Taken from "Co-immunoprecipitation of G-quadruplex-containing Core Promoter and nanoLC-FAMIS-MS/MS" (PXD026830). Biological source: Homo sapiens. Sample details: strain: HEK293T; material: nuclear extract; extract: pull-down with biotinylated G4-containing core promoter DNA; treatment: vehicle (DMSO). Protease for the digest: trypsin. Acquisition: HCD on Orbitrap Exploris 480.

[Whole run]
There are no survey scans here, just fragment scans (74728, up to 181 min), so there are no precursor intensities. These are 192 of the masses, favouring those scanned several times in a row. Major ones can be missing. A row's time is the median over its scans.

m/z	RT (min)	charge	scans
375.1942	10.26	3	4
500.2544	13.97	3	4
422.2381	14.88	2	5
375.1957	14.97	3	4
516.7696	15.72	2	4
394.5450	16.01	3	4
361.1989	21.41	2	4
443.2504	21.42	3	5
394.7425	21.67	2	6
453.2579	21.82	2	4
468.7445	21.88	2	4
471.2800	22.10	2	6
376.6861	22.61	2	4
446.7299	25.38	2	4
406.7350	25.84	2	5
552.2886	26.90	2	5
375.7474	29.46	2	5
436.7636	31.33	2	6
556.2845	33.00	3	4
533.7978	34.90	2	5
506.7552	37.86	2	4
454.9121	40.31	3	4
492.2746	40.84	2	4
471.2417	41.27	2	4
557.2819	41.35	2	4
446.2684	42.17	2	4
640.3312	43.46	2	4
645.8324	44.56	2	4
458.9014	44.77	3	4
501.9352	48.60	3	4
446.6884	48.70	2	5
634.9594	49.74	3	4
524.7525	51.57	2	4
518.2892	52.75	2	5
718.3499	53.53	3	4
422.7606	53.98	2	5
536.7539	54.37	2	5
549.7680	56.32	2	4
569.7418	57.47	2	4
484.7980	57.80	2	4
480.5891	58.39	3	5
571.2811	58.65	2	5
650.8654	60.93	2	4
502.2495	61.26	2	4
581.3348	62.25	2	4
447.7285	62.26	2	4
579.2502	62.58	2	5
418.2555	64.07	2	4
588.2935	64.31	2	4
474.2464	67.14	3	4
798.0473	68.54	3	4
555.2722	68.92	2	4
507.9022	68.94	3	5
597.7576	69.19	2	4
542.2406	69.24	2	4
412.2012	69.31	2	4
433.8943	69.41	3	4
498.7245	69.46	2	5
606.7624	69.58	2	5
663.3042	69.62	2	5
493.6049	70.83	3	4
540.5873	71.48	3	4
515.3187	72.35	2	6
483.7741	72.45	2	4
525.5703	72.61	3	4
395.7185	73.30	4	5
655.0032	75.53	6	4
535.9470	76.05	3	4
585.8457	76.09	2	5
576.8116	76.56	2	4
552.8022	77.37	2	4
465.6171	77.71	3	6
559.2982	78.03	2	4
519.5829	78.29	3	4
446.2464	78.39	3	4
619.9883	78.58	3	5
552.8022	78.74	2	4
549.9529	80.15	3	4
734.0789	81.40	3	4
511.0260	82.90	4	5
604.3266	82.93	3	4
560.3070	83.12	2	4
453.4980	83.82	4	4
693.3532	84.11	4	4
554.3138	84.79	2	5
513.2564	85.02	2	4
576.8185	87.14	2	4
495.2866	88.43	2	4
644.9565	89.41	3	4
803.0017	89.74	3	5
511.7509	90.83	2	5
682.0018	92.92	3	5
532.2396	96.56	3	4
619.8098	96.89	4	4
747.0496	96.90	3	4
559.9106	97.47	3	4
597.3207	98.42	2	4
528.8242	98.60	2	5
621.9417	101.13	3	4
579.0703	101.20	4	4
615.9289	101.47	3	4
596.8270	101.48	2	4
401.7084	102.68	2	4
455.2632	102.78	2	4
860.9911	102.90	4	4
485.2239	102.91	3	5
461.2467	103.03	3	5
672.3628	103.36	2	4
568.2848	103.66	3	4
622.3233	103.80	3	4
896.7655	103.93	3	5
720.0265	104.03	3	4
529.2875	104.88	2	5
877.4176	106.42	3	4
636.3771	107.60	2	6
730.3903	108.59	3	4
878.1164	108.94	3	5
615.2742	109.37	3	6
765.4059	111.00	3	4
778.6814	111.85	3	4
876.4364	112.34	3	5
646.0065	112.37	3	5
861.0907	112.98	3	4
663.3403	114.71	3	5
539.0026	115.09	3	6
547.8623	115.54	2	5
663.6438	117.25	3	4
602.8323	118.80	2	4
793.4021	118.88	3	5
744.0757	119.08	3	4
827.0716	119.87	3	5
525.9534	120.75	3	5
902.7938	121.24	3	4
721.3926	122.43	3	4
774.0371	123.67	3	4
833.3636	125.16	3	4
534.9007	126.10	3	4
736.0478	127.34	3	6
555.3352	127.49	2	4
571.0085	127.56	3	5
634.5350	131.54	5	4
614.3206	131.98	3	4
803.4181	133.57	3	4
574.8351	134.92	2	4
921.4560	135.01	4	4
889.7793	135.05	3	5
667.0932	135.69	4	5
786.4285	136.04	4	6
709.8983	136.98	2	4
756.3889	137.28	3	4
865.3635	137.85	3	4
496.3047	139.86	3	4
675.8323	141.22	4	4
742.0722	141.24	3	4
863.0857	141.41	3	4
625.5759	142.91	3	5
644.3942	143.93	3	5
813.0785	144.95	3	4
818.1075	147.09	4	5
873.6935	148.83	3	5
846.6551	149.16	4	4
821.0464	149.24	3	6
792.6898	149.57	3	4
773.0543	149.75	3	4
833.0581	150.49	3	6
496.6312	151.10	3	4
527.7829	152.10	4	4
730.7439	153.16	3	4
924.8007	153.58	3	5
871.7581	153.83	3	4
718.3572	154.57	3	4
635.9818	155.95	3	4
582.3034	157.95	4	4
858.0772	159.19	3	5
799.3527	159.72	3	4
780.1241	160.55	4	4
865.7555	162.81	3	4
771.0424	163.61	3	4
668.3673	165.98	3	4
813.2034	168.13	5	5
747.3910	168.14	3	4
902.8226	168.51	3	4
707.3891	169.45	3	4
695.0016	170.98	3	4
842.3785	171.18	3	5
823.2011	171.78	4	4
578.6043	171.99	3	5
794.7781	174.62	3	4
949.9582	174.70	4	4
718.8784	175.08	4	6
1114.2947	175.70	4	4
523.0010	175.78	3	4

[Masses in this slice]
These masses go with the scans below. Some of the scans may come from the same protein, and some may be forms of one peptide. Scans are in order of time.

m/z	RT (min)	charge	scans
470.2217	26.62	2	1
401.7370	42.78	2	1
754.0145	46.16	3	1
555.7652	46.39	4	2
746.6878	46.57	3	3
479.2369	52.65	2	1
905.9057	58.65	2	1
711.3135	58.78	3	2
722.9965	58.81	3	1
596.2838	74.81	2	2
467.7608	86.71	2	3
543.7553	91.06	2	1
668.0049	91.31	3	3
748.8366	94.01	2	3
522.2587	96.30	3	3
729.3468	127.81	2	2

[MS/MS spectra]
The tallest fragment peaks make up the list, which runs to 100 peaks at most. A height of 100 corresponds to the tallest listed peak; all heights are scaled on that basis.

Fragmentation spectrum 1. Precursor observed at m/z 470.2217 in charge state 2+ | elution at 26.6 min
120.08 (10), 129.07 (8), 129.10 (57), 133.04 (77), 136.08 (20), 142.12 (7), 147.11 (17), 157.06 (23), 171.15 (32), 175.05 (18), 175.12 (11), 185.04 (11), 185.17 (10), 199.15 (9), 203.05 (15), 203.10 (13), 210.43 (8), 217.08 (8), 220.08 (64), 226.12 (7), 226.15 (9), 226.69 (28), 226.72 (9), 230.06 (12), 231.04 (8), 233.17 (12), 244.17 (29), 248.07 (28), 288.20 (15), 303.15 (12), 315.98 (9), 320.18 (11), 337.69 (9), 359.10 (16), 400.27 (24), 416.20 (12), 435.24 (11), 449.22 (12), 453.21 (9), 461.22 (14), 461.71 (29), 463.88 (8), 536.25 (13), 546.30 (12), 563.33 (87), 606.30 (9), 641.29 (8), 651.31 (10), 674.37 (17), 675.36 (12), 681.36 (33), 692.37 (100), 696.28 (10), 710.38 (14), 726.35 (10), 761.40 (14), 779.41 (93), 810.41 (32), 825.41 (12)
Top hit: C(+57.02)SEYRPK 99%
From: High mobility group protein B1 (HMGB1, P09429) (or a close relative)
Fragment annotation: y1-H2O at 129.10; a1 at 133.04; imm Y at 136.08; y1 at 147.11; SE internal at 217.08; a2 at 220.08; y2-H2O at 226.15; b2-H2O at 230.06; y2 at 244.17; b2 at 248.07; YR internal at 320.18; y5-H2O^2 at 337.69; b3-H2O at 359.10; y3 at 400.27; EYR internal at 449.22; precursor-H2O^2 at 461.22; precursor-NH3^2 at 461.71; SEYR internal at 536.25; y4-NH3 at 546.30; y4 at 563.33; y5-H2O at 674.37; y5 at 692.37; b5 at 696.28; y6-H2O at 761.40; y6 at 779.41

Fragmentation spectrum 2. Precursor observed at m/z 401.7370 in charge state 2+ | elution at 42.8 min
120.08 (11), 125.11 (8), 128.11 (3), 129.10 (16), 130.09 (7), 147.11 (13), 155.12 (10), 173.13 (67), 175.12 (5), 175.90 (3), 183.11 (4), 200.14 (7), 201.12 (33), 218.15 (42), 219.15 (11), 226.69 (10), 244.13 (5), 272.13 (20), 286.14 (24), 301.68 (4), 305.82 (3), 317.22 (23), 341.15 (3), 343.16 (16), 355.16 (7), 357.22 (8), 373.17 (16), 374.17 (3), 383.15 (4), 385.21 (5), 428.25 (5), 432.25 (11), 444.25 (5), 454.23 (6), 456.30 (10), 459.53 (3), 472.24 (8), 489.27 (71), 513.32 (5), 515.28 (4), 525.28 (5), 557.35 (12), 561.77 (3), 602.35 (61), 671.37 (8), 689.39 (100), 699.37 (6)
Top hit: ISIGDVAK 50% / LSIGDVAK 50%
These differ only by I and L, which have the same mass.
From: High mobility group protein B1 (HMGB1, P09429) (or a close relative)
Fragment annotation, taking the likeliest candidate: y1-H2O at 129.10; y1-NH3 at 130.09; y1 at 147.11; a2 at 173.13; b2-H2O at 183.11; y2-H2O at 200.14; b2 at 201.12; y2 at 218.15; GDV internal at 272.13; IGD internal at 286.14; y6^2 at 301.68; y3 at 317.22; GDVA internal at 343.16; SIGD internal at 373.17; IGDV internal at 385.21; y4 at 432.25; y5-NH3 at 472.24; y5 at 489.27; y6 at 602.35; y7-H2O at 671.37; y7 at 689.39

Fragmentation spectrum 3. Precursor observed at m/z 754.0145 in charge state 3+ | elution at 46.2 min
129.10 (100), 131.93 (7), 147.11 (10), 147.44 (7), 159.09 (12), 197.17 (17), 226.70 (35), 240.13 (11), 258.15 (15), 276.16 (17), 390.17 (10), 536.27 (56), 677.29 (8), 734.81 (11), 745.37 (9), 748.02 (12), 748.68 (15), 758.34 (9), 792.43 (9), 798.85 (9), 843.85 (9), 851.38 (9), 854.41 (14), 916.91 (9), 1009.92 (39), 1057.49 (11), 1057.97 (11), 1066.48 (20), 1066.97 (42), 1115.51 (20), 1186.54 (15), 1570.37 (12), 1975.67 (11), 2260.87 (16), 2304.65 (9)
Top hit: KLGEMWNNTAADDKQPYEK with a sodium ion in place of a proton (+21.982 Da) (unlocalised) 90%
From: High mobility group protein B1 (HMGB1, P09429)
Fragment annotation: y1-H2O at 129.10; y1 at 147.11; imm W at 159.09; y2-H2O at 258.15; y2 at 276.16; PYE internal at 390.17; y4 at 536.27; b12^2 at 677.29; b13^2 at 734.81; b6 at 745.37; precursor-H2O^3 at 748.02; y13^2 at 758.34; y6 at 792.43; b14^2 at 798.85; y14^2 at 851.38; y15^2 at 916.91; y17^2 at 1009.92; b9-NH3 at 1057.49; y18-NH3^2 at 1057.97; y18^2 at 1066.48; y18^2 iso1 at 1066.97; y9 at 1115.51; y10 at 1186.54

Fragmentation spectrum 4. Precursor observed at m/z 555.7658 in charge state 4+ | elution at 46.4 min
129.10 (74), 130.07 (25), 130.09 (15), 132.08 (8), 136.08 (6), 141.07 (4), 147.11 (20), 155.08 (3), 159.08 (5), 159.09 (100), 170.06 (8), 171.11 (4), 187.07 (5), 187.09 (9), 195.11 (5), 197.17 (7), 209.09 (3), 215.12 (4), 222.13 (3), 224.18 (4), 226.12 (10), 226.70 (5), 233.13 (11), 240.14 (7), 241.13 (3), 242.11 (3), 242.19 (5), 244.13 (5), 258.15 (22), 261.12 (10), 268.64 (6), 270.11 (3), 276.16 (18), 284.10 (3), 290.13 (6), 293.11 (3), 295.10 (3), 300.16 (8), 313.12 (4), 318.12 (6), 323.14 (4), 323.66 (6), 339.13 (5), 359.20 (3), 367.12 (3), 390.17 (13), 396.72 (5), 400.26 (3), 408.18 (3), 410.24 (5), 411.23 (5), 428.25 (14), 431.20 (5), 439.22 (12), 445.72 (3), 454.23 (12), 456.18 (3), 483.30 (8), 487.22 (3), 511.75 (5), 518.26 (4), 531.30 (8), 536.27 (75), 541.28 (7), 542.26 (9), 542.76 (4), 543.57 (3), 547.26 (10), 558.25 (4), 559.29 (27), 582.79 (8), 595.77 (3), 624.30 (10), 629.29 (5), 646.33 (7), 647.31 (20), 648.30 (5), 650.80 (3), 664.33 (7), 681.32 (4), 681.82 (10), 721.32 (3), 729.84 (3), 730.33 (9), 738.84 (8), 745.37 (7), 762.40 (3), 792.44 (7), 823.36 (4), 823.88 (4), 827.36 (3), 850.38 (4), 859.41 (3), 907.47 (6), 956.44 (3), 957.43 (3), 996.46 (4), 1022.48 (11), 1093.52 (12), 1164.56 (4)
Relative to scan 3, this peptide measures about 39.99 Da lighter. Recurring here: scan 3's b6, y1, y2, y4 and y6.
Top hit: KLGEMWNNT(-18.01)AADDKQPYEK 90%
From: High mobility group protein B1 (HMGB1, P09429)
Fragment annotation: y1-H2O at 129.10; y2-NH3^2 at 130.07; y1-NH3 at 130.09; imm Y at 136.08; y1 at 147.11; T(-18.01)A internal at 155.08; GE-CO internal at 159.08; imm W at 159.09; LG internal at 171.11; GE internal at 187.07; b2-H2O at 224.18; QP internal at 226.12; PY-CO internal at 233.13; b2 at 242.19; DK internal at 244.13; y2-H2O at 258.15; PY internal at 261.12; y4^2 at 268.64; y2 at 276.16; YE internal at 293.11; LGE internal at 300.16; y5-H2O^2 at 323.66; PYE internal at 390.17; y6^2 at 396.72; a4 at 400.26; b4-H2O at 410.24; b4-NH3 at 411.23; b4 at 428.25; LGEM internal at 431.20; y3 at 439.22; y7-NH3^2 at 445.72; y7^2 at 454.23; DDKQ internal at 487.22; y8^2 at 511.75; y4-H2O at 518.26; a5 at 531.30; y4 at 536.27; b5-H2O at 541.28; b5-NH3 at 542.26; y9^2 at 547.26; b5 at 559.29; y10^2 at 582.79; y11^2 at 624.30; y5-H2O at 646.33; y5-NH3 at 647.31; b12-H2O^2 at 648.30; y5 at 664.33; y12^2 at 681.32; y13-NH3^2 at 729.84; b6 at 745.37; y6 at 792.44; b7 at 859.41; y7 at 907.47; b8-NH3 at 956.44; y8 at 1022.48; y9 at 1093.52; y10 at 1164.56

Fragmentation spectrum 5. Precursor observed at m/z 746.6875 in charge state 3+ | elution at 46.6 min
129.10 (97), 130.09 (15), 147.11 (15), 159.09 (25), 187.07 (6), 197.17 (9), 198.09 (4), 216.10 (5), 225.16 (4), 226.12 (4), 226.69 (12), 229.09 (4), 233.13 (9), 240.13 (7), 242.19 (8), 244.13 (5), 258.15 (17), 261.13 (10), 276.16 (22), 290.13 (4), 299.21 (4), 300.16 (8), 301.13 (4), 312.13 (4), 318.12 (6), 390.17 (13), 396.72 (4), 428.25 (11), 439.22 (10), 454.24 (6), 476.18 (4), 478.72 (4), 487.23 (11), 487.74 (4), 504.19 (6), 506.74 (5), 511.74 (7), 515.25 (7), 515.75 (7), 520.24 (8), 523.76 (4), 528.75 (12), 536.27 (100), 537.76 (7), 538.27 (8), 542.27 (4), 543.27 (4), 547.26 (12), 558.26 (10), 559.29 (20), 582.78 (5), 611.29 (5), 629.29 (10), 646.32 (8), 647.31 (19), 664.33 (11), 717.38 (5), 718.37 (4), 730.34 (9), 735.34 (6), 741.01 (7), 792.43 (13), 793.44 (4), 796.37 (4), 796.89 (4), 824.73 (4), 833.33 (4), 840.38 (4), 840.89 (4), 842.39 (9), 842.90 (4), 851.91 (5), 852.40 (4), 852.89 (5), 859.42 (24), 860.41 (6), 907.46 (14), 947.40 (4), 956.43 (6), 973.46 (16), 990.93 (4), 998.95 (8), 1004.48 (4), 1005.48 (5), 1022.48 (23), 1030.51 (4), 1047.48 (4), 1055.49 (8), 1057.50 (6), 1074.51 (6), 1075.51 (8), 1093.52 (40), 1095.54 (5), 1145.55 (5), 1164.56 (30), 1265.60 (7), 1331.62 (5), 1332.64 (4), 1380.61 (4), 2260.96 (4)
Relative to scan 4, the neutral mass is about 18.01 Da heavier. Shared peaks include scan 4's y7, y7^2, y8, y8^2, y9, y9^2, y10 and y10^2.
Top hit: KLGEMWNNTAADDKQPYEK 99%
From: High mobility group protein B1 (HMGB1, P09429)
Fragment annotation: y1-H2O at 129.10; y1-NH3 at 130.09; y1 at 147.11; imm W at 159.09; GE internal at 187.07; NT-H2O internal at 198.09; NT internal at 216.10; b2-NH3 at 225.16; QP internal at 226.12; NN internal at 229.09; PY-CO internal at 233.13; b2 at 242.19; DK internal at 244.13; y2-H2O at 258.15; PY internal at 261.13; y2 at 276.16; b3 at 299.21; LGE internal at 300.16; WN internal at 301.13; PYE internal at 390.17; y6^2 at 396.72; b4 at 428.25; y3 at 439.22; y7^2 at 454.24; b8-NH3^2 at 478.72; b8^2 at 487.23; GEMW internal at 504.19; y8^2 at 511.74; b9-H2O^2 at 528.75; y4 at 536.27; b9^2 at 537.76; y9-H2O^2 at 538.27; b5-NH3 at 542.27; y9^2 at 547.26; b5 at 559.29; y10^2 at 582.78; y5-H2O at 646.32; y5-NH3 at 647.31; y5 at 664.33; precursor-NH3^3 at 741.01; y6 at 792.43; y14^2 at 840.38; b7-NH3 at 842.39; b15-H2O^2 at 842.90; b15^2 at 851.91; b7 at 859.42; y7 at 907.46; b8-NH3 at 956.43; b8 at 973.46; y17^2 at 998.95; y8-H2O at 1004.48; y8 at 1022.48; y18^2 at 1055.49; b9-NH3 at 1057.50; b9 at 1074.51; y9-H2O at 1075.51; y9 at 1093.52; b10 at 1145.55; y10 at 1164.56; y11 at 1265.60; b12 at 1331.62

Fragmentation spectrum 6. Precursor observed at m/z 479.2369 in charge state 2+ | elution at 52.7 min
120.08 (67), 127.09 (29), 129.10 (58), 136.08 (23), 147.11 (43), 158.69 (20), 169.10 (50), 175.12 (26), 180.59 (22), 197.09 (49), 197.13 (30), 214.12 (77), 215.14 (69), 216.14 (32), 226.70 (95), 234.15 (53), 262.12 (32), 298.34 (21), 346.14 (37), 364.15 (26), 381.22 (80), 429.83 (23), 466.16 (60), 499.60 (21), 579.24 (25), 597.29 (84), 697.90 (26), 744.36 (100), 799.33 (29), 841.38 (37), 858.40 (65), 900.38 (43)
Top hit: VNFSEFSK 99%
From: High mobility group protein B1 (HMGB1, P09429)
Fragment annotation: imm F at 120.08; y1-H2O at 129.10; y1 at 147.11; b2-NH3 at 197.09; b2 at 214.12; y2-H2O at 216.14; y2 at 234.15; NF internal at 262.12; FSE-H2O internal at 346.14; FSE internal at 364.15; y3 at 381.22; y5 at 597.29; y6 at 744.36; y7-NH3 at 841.38; y7 at 858.40

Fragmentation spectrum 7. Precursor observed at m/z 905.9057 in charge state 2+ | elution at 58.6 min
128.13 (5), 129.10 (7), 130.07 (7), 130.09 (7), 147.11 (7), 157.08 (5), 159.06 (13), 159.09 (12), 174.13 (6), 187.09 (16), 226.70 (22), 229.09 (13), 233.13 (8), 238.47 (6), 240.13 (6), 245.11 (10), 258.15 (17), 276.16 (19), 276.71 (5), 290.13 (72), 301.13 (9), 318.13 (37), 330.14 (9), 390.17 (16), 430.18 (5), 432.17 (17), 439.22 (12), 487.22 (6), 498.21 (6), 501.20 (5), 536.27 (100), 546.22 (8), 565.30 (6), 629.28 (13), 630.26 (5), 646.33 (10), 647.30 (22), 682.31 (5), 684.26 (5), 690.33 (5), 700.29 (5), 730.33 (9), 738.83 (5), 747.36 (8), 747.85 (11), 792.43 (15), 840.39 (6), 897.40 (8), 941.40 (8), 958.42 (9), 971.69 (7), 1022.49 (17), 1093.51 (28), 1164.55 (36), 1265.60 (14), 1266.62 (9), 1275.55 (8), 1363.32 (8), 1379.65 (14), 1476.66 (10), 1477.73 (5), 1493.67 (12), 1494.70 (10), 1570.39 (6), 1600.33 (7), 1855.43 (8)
Compared with scan 5, the neutral mass is about 427.24 Da lighter. The peaks in common include that scan's y3, y4, y6, y8, y9, y10, y11 and y14^2. Shifted by that mass: that scan's b7 to 432.17 (b3 here), b8 to 546.22 (b4 here).
Top hit: MWNNTAADDKQPYEK 99%
From: High mobility group protein B1 (HMGB1, P09429)
Fragment annotation: y1-H2O at 129.10; y1-NH3 at 130.09; y1 at 147.11; imm W at 159.09; NN internal at 229.09; y2-H2O at 258.15; y2 at 276.16; a2 at 290.13; WN internal at 301.13; b2 at 318.13; NNT internal at 330.14; PYE internal at 390.17; b3 at 432.17; y3 at 439.22; DDKQ internal at 487.22; y4 at 536.27; b4 at 546.22; b11-H2O^2 at 629.28; y5-H2O at 646.33; y5-NH3 at 647.30; y12^2 at 690.33; b6-H2O at 700.29; y13-NH3^2 at 738.83; y13^2 at 747.36; y6 at 792.43; y14^2 at 840.39; precursor-NH3^2 at 897.40; y8 at 1022.49; y9 at 1093.51; y10 at 1164.55; y11 at 1265.60; b11 at 1275.55; y12 at 1379.65; y13-NH3 at 1476.66; y13 at 1493.67

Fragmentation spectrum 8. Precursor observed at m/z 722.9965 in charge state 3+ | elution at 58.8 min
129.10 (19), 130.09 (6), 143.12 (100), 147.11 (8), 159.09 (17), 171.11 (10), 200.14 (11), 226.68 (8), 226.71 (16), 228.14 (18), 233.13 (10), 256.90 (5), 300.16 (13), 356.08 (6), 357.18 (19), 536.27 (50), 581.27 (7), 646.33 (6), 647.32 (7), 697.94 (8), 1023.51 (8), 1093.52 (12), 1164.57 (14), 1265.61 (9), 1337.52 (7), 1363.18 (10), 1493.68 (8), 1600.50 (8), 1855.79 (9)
Against scan 5, this peptide measures about 71.07 Da lighter. Recurring here: scan 5's y1, y4, y9, y10 and y11. Moved by the same mass: that scan's b2 to 171.11 (b1 here), b3 to 228.14 (b2 here), b4 to 357.18 (b3 here).
Top hit: (+57.02)-LGEMWNNTAADDKQPYEK 85%
From: High mobility group protein B1 (HMGB1, P09429)
Fragment annotation: y1-H2O at 129.10; y1-NH3 at 130.09; a1 at 143.12; y1 at 147.11; imm W at 159.09; b1 at 171.11; a2 at 200.14; b2 at 228.14; b3 at 357.18; y4 at 536.27; y5-H2O at 646.33; y9 at 1093.52; y10 at 1164.57; y11 at 1265.61; y13 at 1493.68

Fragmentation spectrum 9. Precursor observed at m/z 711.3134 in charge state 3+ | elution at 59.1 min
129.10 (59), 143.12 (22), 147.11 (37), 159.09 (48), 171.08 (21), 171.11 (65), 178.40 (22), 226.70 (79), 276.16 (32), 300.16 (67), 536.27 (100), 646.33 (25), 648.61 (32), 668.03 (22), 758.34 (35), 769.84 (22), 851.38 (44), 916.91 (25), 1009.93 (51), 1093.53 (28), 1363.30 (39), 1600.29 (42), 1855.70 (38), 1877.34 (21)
Top hit: LGEMWNNTAADDKQPYEK plus a sodium ion in place of a proton (+21.982 Da), site not determined 40%
From: High mobility group protein B1 (HMGB1, P09429), if the peptide is right
Fragment annotation: y1-H2O at 129.10; a2 at 143.12; y1 at 147.11; imm W at 159.09; b2 at 171.11; y2 at 276.16; b3 at 300.16; y4 at 536.27; y5-H2O at 646.33; y13^2 at 758.34; y14^2 at 851.38; y15^2 at 916.91; y17^2 at 1009.93

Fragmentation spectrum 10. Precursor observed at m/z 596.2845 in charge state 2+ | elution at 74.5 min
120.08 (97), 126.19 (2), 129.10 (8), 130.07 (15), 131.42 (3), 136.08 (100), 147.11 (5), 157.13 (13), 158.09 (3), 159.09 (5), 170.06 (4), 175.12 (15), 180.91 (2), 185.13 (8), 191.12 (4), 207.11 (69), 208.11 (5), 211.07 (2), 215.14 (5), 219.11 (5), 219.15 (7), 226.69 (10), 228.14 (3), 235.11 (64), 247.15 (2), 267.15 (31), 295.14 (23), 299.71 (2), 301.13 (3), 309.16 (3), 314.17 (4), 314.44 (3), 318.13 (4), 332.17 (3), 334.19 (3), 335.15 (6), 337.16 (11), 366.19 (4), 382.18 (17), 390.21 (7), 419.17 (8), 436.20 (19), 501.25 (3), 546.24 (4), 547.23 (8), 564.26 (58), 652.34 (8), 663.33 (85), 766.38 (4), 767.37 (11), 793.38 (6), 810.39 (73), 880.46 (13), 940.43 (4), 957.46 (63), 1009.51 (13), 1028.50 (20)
Top hit: YAFFVQTC(+57.02)R 99%
From: High mobility group protein B1 (HMGB1, P09429) (or a close relative)
Fragment annotation: imm F at 120.08; imm Y at 136.08; y1-NH3 at 158.09; y1 at 175.12; AF-CO internal at 191.12; a2 at 207.11; AF internal at 219.11; FV-CO internal at 219.15; VQ internal at 228.14; b2 at 235.11; FV internal at 247.15; FF-CO internal at 267.15; FF internal at 295.14; y2-NH3 at 318.13; y5^2 at 332.17; y2 at 335.15; b3 at 382.18; y3-NH3 at 419.17; y3 at 436.20; y4-NH3 at 547.23; y4 at 564.26; y5 at 663.33; y6-NH3 at 793.38; y6 at 810.39; y7-NH3 at 940.43; y7 at 957.46; y8 at 1028.50

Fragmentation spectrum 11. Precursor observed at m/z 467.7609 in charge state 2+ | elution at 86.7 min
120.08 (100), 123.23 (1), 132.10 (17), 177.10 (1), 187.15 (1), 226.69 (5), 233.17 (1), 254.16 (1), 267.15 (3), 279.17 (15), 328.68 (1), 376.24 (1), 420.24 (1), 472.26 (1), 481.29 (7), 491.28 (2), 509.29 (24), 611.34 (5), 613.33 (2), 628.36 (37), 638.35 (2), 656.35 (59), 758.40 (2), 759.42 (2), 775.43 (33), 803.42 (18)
Top hit: RPPSAFFL 95%
From: High mobility group protein B1 (HMGB1, P09429) (or a close relative)
Fragment annotation: imm F at 120.08; y1 at 132.10; b2 at 254.16; y2 at 279.17; b6^2 at 328.68; b4-H2O at 420.24; a5 at 481.29; b5-H2O at 491.28; b5 at 509.29; a6 at 628.36; b6-H2O at 638.35; b6 at 656.35; a7 at 775.43; b7 at 803.42

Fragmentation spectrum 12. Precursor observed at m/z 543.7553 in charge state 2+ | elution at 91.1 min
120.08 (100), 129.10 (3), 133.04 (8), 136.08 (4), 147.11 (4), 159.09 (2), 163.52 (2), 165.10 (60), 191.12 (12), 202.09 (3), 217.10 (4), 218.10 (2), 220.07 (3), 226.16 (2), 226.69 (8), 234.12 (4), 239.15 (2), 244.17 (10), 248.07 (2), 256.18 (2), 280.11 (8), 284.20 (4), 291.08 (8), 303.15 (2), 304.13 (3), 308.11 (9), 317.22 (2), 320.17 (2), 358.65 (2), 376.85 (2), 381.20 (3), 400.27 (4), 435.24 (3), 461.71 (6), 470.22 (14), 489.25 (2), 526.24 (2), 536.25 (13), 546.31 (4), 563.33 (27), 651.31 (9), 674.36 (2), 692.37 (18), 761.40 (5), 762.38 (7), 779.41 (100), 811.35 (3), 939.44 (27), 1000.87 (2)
Relative to scan 1, the neutral mass is about 147.07 Da heavier. Recurring here: that scan's y1, y2, y3, y4, y5 and y6.
Top hit: FC(+57.02)SEYRPK 99%
From: High mobility group protein B1 (HMGB1, P09429) (or a close relative)
Fragment annotation: imm F at 120.08; y1-H2O at 129.10; imm C(cam) at 133.04; imm Y at 136.08; y1 at 147.11; C(+57.02)S-CO internal at 220.07; y2-H2O at 226.16; y2 at 244.17; C(+57.02)S internal at 248.07; a2 at 280.11; b2 at 308.11; YR internal at 320.17; y6-H2O^2 at 381.20; y3 at 400.27; y7-NH3^2 at 461.71; y7^2 at 470.22; SEYR internal at 536.25; y4-NH3 at 546.31; y4 at 563.33; y5-H2O at 674.36; y5 at 692.37; y6-H2O at 761.40; y6-NH3 at 762.38; y6 at 779.41; y7 at 939.44

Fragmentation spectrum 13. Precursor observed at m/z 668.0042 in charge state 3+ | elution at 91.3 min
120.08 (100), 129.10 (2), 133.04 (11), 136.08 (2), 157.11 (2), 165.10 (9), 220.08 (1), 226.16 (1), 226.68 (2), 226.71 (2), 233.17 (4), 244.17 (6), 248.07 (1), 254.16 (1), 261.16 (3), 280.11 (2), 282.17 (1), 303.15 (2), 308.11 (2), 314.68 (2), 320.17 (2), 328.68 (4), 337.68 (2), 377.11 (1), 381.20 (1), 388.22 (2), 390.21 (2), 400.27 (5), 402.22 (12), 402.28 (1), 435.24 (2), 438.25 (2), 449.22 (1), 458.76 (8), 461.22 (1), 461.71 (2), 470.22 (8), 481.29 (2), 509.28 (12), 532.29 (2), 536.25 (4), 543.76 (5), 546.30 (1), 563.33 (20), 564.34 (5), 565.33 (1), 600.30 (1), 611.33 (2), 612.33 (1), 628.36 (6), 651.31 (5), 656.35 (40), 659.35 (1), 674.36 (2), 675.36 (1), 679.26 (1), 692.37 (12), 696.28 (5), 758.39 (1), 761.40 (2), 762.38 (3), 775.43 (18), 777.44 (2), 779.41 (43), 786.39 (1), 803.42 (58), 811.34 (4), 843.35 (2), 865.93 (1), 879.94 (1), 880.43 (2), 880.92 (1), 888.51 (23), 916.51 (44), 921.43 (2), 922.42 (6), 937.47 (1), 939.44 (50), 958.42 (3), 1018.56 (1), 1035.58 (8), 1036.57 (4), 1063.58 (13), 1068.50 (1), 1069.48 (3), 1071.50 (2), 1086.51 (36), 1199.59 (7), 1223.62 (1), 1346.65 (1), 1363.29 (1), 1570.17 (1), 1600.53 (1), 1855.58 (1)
Against scan 12, this peptide measures about 915.49 Da heavier. Recurring here: scan 12's y2, y3, y4, y5, y6, y7 and y7^2. Moved by the same mass: scan 12's b2 to 1223.62 (b10 here).
Top hit: RPPSAFFLFC(+57.02)SEYRPK 99%
From: High mobility group protein B1 (HMGB1, P09429)
Fragment annotation: imm F at 120.08; y1-H2O at 129.10; imm C(cam) at 133.04; imm Y at 136.08; C(+57.02)S-CO internal at 220.08; y2-H2O at 226.16; FL-CO internal at 233.17; y2 at 244.17; C(+57.02)S internal at 248.07; b2 at 254.16; FL internal at 261.16; FC(+57.02)-CO internal at 280.11; y4^2 at 282.17; FC(+57.02) internal at 308.11; YR internal at 320.17; b6^2 at 328.68; y5-H2O^2 at 337.68; C(+57.02)SE internal at 377.11; y6-H2O^2 at 381.20; y6^2 at 390.21; y3 at 400.27; b7^2 at 402.22; b4 at 438.25; EYR internal at 449.22; b8^2 at 458.76; y7-H2O^2 at 461.22; y7-NH3^2 at 461.71; y7^2 at 470.22; a5 at 481.29; b5 at 509.28; b9^2 at 532.29; SEYR internal at 536.25; y8^2 at 543.76; y4-NH3 at 546.30; y4 at 563.33; y9^2 at 600.30; a6 at 628.36; b6 at 656.35; y5-H2O at 674.36; y5 at 692.37; y6-H2O at 761.40; y6-NH3 at 762.38; a7 at 775.43; y6 at 779.41; b7-NH3 at 786.39; b7 at 803.42; y14-H2O^2 at 865.93; a8 at 888.51; b8 at 916.51; y7-H2O at 921.43; y7 at 939.44; a9 at 1035.58; b9 at 1063.58; y8-H2O at 1068.50; y8-NH3 at 1069.48; y8 at 1086.51; y9 at 1199.59; b10 at 1223.62; y10 at 1346.65

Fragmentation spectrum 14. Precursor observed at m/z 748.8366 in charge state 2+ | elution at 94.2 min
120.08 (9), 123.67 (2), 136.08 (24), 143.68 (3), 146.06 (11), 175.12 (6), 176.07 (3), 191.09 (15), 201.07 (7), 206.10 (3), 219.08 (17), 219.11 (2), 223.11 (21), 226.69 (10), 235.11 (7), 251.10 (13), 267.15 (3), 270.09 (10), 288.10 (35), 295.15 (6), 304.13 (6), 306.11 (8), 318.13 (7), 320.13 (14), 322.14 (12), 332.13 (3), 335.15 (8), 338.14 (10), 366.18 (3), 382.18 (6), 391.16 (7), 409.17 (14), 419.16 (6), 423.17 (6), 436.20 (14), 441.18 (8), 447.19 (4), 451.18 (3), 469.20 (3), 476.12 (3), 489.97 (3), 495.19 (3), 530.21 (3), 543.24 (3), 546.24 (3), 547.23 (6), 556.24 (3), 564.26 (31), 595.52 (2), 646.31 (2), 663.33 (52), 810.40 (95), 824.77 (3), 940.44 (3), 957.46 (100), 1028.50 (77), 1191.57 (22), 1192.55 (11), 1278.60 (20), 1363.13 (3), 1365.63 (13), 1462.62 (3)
Against scan 10, this peptide measures about 305.10 Da heavier. Recurring here: that scan's y1, y2, y3, y4, y5, y6, y7 and y8.
Top hit: MSSYAFFVQTC(+57.02)R 99%
From: High mobility group protein B1 (HMGB1, P09429) (or a close relative)
Fragment annotation: imm F at 120.08; imm Y at 136.08; y1 at 175.12; a2 at 191.09; b2-H2O at 201.07; b2 at 219.08; AF internal at 219.11; SY-CO internal at 223.11; YA internal at 235.11; SY internal at 251.10; FF-CO internal at 267.15; b3-H2O at 288.10; FF internal at 295.15; SYA-H2O internal at 304.13; b3 at 306.11; y2-NH3 at 318.13; SSY-H2O internal at 320.13; SYA internal at 322.14; y2 at 335.15; SSY internal at 338.14; AFF internal at 366.18; SSYA internal at 409.17; y3 at 436.20; y4-H2O at 546.24; y4-NH3 at 547.23; y4 at 564.26; y5 at 663.33; y6 at 810.40; y7-NH3 at 940.44; y7 at 957.46; y8 at 1028.50; y9 at 1191.57; y10 at 1278.60; y11 at 1365.63

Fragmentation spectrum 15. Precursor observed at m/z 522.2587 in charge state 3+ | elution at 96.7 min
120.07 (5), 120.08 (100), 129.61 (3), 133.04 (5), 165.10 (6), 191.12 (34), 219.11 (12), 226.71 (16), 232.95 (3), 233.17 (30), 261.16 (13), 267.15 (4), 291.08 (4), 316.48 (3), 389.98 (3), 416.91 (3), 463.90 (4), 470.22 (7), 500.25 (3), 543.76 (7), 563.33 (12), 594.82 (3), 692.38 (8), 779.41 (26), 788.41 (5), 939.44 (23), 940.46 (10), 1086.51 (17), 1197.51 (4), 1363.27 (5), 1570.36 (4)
Relative to scan 13, this peptide measures about 437.24 Da lighter. Recurring here: that scan's y4, y5, y6, y7, y7^2, y8 and y8^2. Moved by the same mass: that scan's b6 to 219.11 (b2 here).
Top hit: AFFLFC(+57.02)SEYRPK 99%
From: High mobility group protein B1 (HMGB1, P09429) (or a close relative)
Fragment annotation: imm F at 120.08; imm C(cam) at 133.04; a2 at 191.12; b2 at 219.11; FL-CO internal at 233.17; FL internal at 261.16; y7^2 at 470.22; y8^2 at 543.76; y4 at 563.33; y5 at 692.38; y6 at 779.41; y7 at 939.44; y8 at 1086.51

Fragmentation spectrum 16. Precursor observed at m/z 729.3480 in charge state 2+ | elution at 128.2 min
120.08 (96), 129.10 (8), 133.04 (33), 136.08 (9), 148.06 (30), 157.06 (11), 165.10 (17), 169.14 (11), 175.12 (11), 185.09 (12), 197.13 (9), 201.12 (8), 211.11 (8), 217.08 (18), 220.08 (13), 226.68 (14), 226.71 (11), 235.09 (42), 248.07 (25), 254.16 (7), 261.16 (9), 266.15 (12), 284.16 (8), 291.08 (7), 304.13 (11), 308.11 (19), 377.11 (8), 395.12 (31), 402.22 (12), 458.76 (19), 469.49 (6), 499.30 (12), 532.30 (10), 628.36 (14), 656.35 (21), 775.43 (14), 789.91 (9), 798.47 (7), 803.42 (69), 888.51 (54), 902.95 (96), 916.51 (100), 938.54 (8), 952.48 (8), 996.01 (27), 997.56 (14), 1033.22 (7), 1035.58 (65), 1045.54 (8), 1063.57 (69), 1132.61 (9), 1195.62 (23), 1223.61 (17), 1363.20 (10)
Compared with scan 11, this peptide measures about 523.17 Da heavier. Shared peaks include scan 11's b2, b6 and b7.
Top hit: RPPSAFFLFC(+57.02)SE 99%
From: High mobility group protein B1 (HMGB1, P09429) (or a close relative)
Fragment annotation: imm F at 120.08; imm C(cam) at 133.04; y1 at 148.06; PS internal at 185.09; y2-H2O at 217.08; C(+57.02)S-CO internal at 220.08; y2 at 235.09; C(+57.02)S internal at 248.07; b2 at 254.16; FL internal at 261.16; FC(+57.02) internal at 308.11; y3-H2O at 377.11; y3 at 395.12; b7^2 at 402.22; b8^2 at 458.76; b9^2 at 532.30; a6 at 628.36; b6 at 656.35; a7 at 775.43; b7 at 803.42; a8 at 888.51; b8 at 916.51; a9 at 1035.58; b9 at 1063.57; a10 at 1195.62; b10 at 1223.61

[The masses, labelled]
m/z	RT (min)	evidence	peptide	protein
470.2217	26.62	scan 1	C(+57.02)SEYRPK	HMGB1 (or a close relative)
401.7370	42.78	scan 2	ISIGDVAK (I or L uncertain)	HMGB1 (or a close relative)
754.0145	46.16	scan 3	KLGEMWNNTAADDKQPYEK, carrying a sodium ion in place of a proton (+21.982 Da) at an undetermined site	HMGB1
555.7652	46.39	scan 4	KLGEMWNNT(-18.01)AADDKQPYEK	HMGB1
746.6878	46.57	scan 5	KLGEMWNNTAADDKQPYEK	HMGB1
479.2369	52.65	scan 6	VNFSEFSK	HMGB1
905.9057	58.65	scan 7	MWNNTAADDKQPYEK	HMGB1
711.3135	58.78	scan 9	LGEMWNNTAADDKQPYEK, carrying a sodium ion in place of a proton (+21.982 Da) at an undetermined site (only a guess)	HMGB1, if the peptide is right
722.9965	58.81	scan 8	(+57.02)-LGEMWNNTAADDKQPYEK	HMGB1
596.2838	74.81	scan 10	YAFFVQTC(+57.02)R	HMGB1 (or a close relative)
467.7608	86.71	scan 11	RPPSAFFL	HMGB1 (or a close relative)
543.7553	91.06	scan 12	FC(+57.02)SEYRPK	HMGB1 (or a close relative)
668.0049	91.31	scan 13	RPPSAFFLFC(+57.02)SEYRPK	HMGB1
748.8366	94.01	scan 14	MSSYAFFVQTC(+57.02)R	HMGB1 (or a close relative)
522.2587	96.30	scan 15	AFFLFC(+57.02)SEYRPK	HMGB1 (or a close relative)
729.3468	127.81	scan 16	RPPSAFFLFC(+57.02)SE	HMGB1 (or a close relative)

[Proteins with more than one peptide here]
- Scans 1, 2, 3, 4, 5, 6, 7, 8, 10, 11, 12, 13, 14, 15 and 16: 13 peptides of High mobility group protein B1 (HMGB1, P09429). These scans cover residues 13-24, 36-43, 97-112 and 120-146 of its 215 residues. 8 of the peptides could also come from a close relative. Scan 9 may belong here too.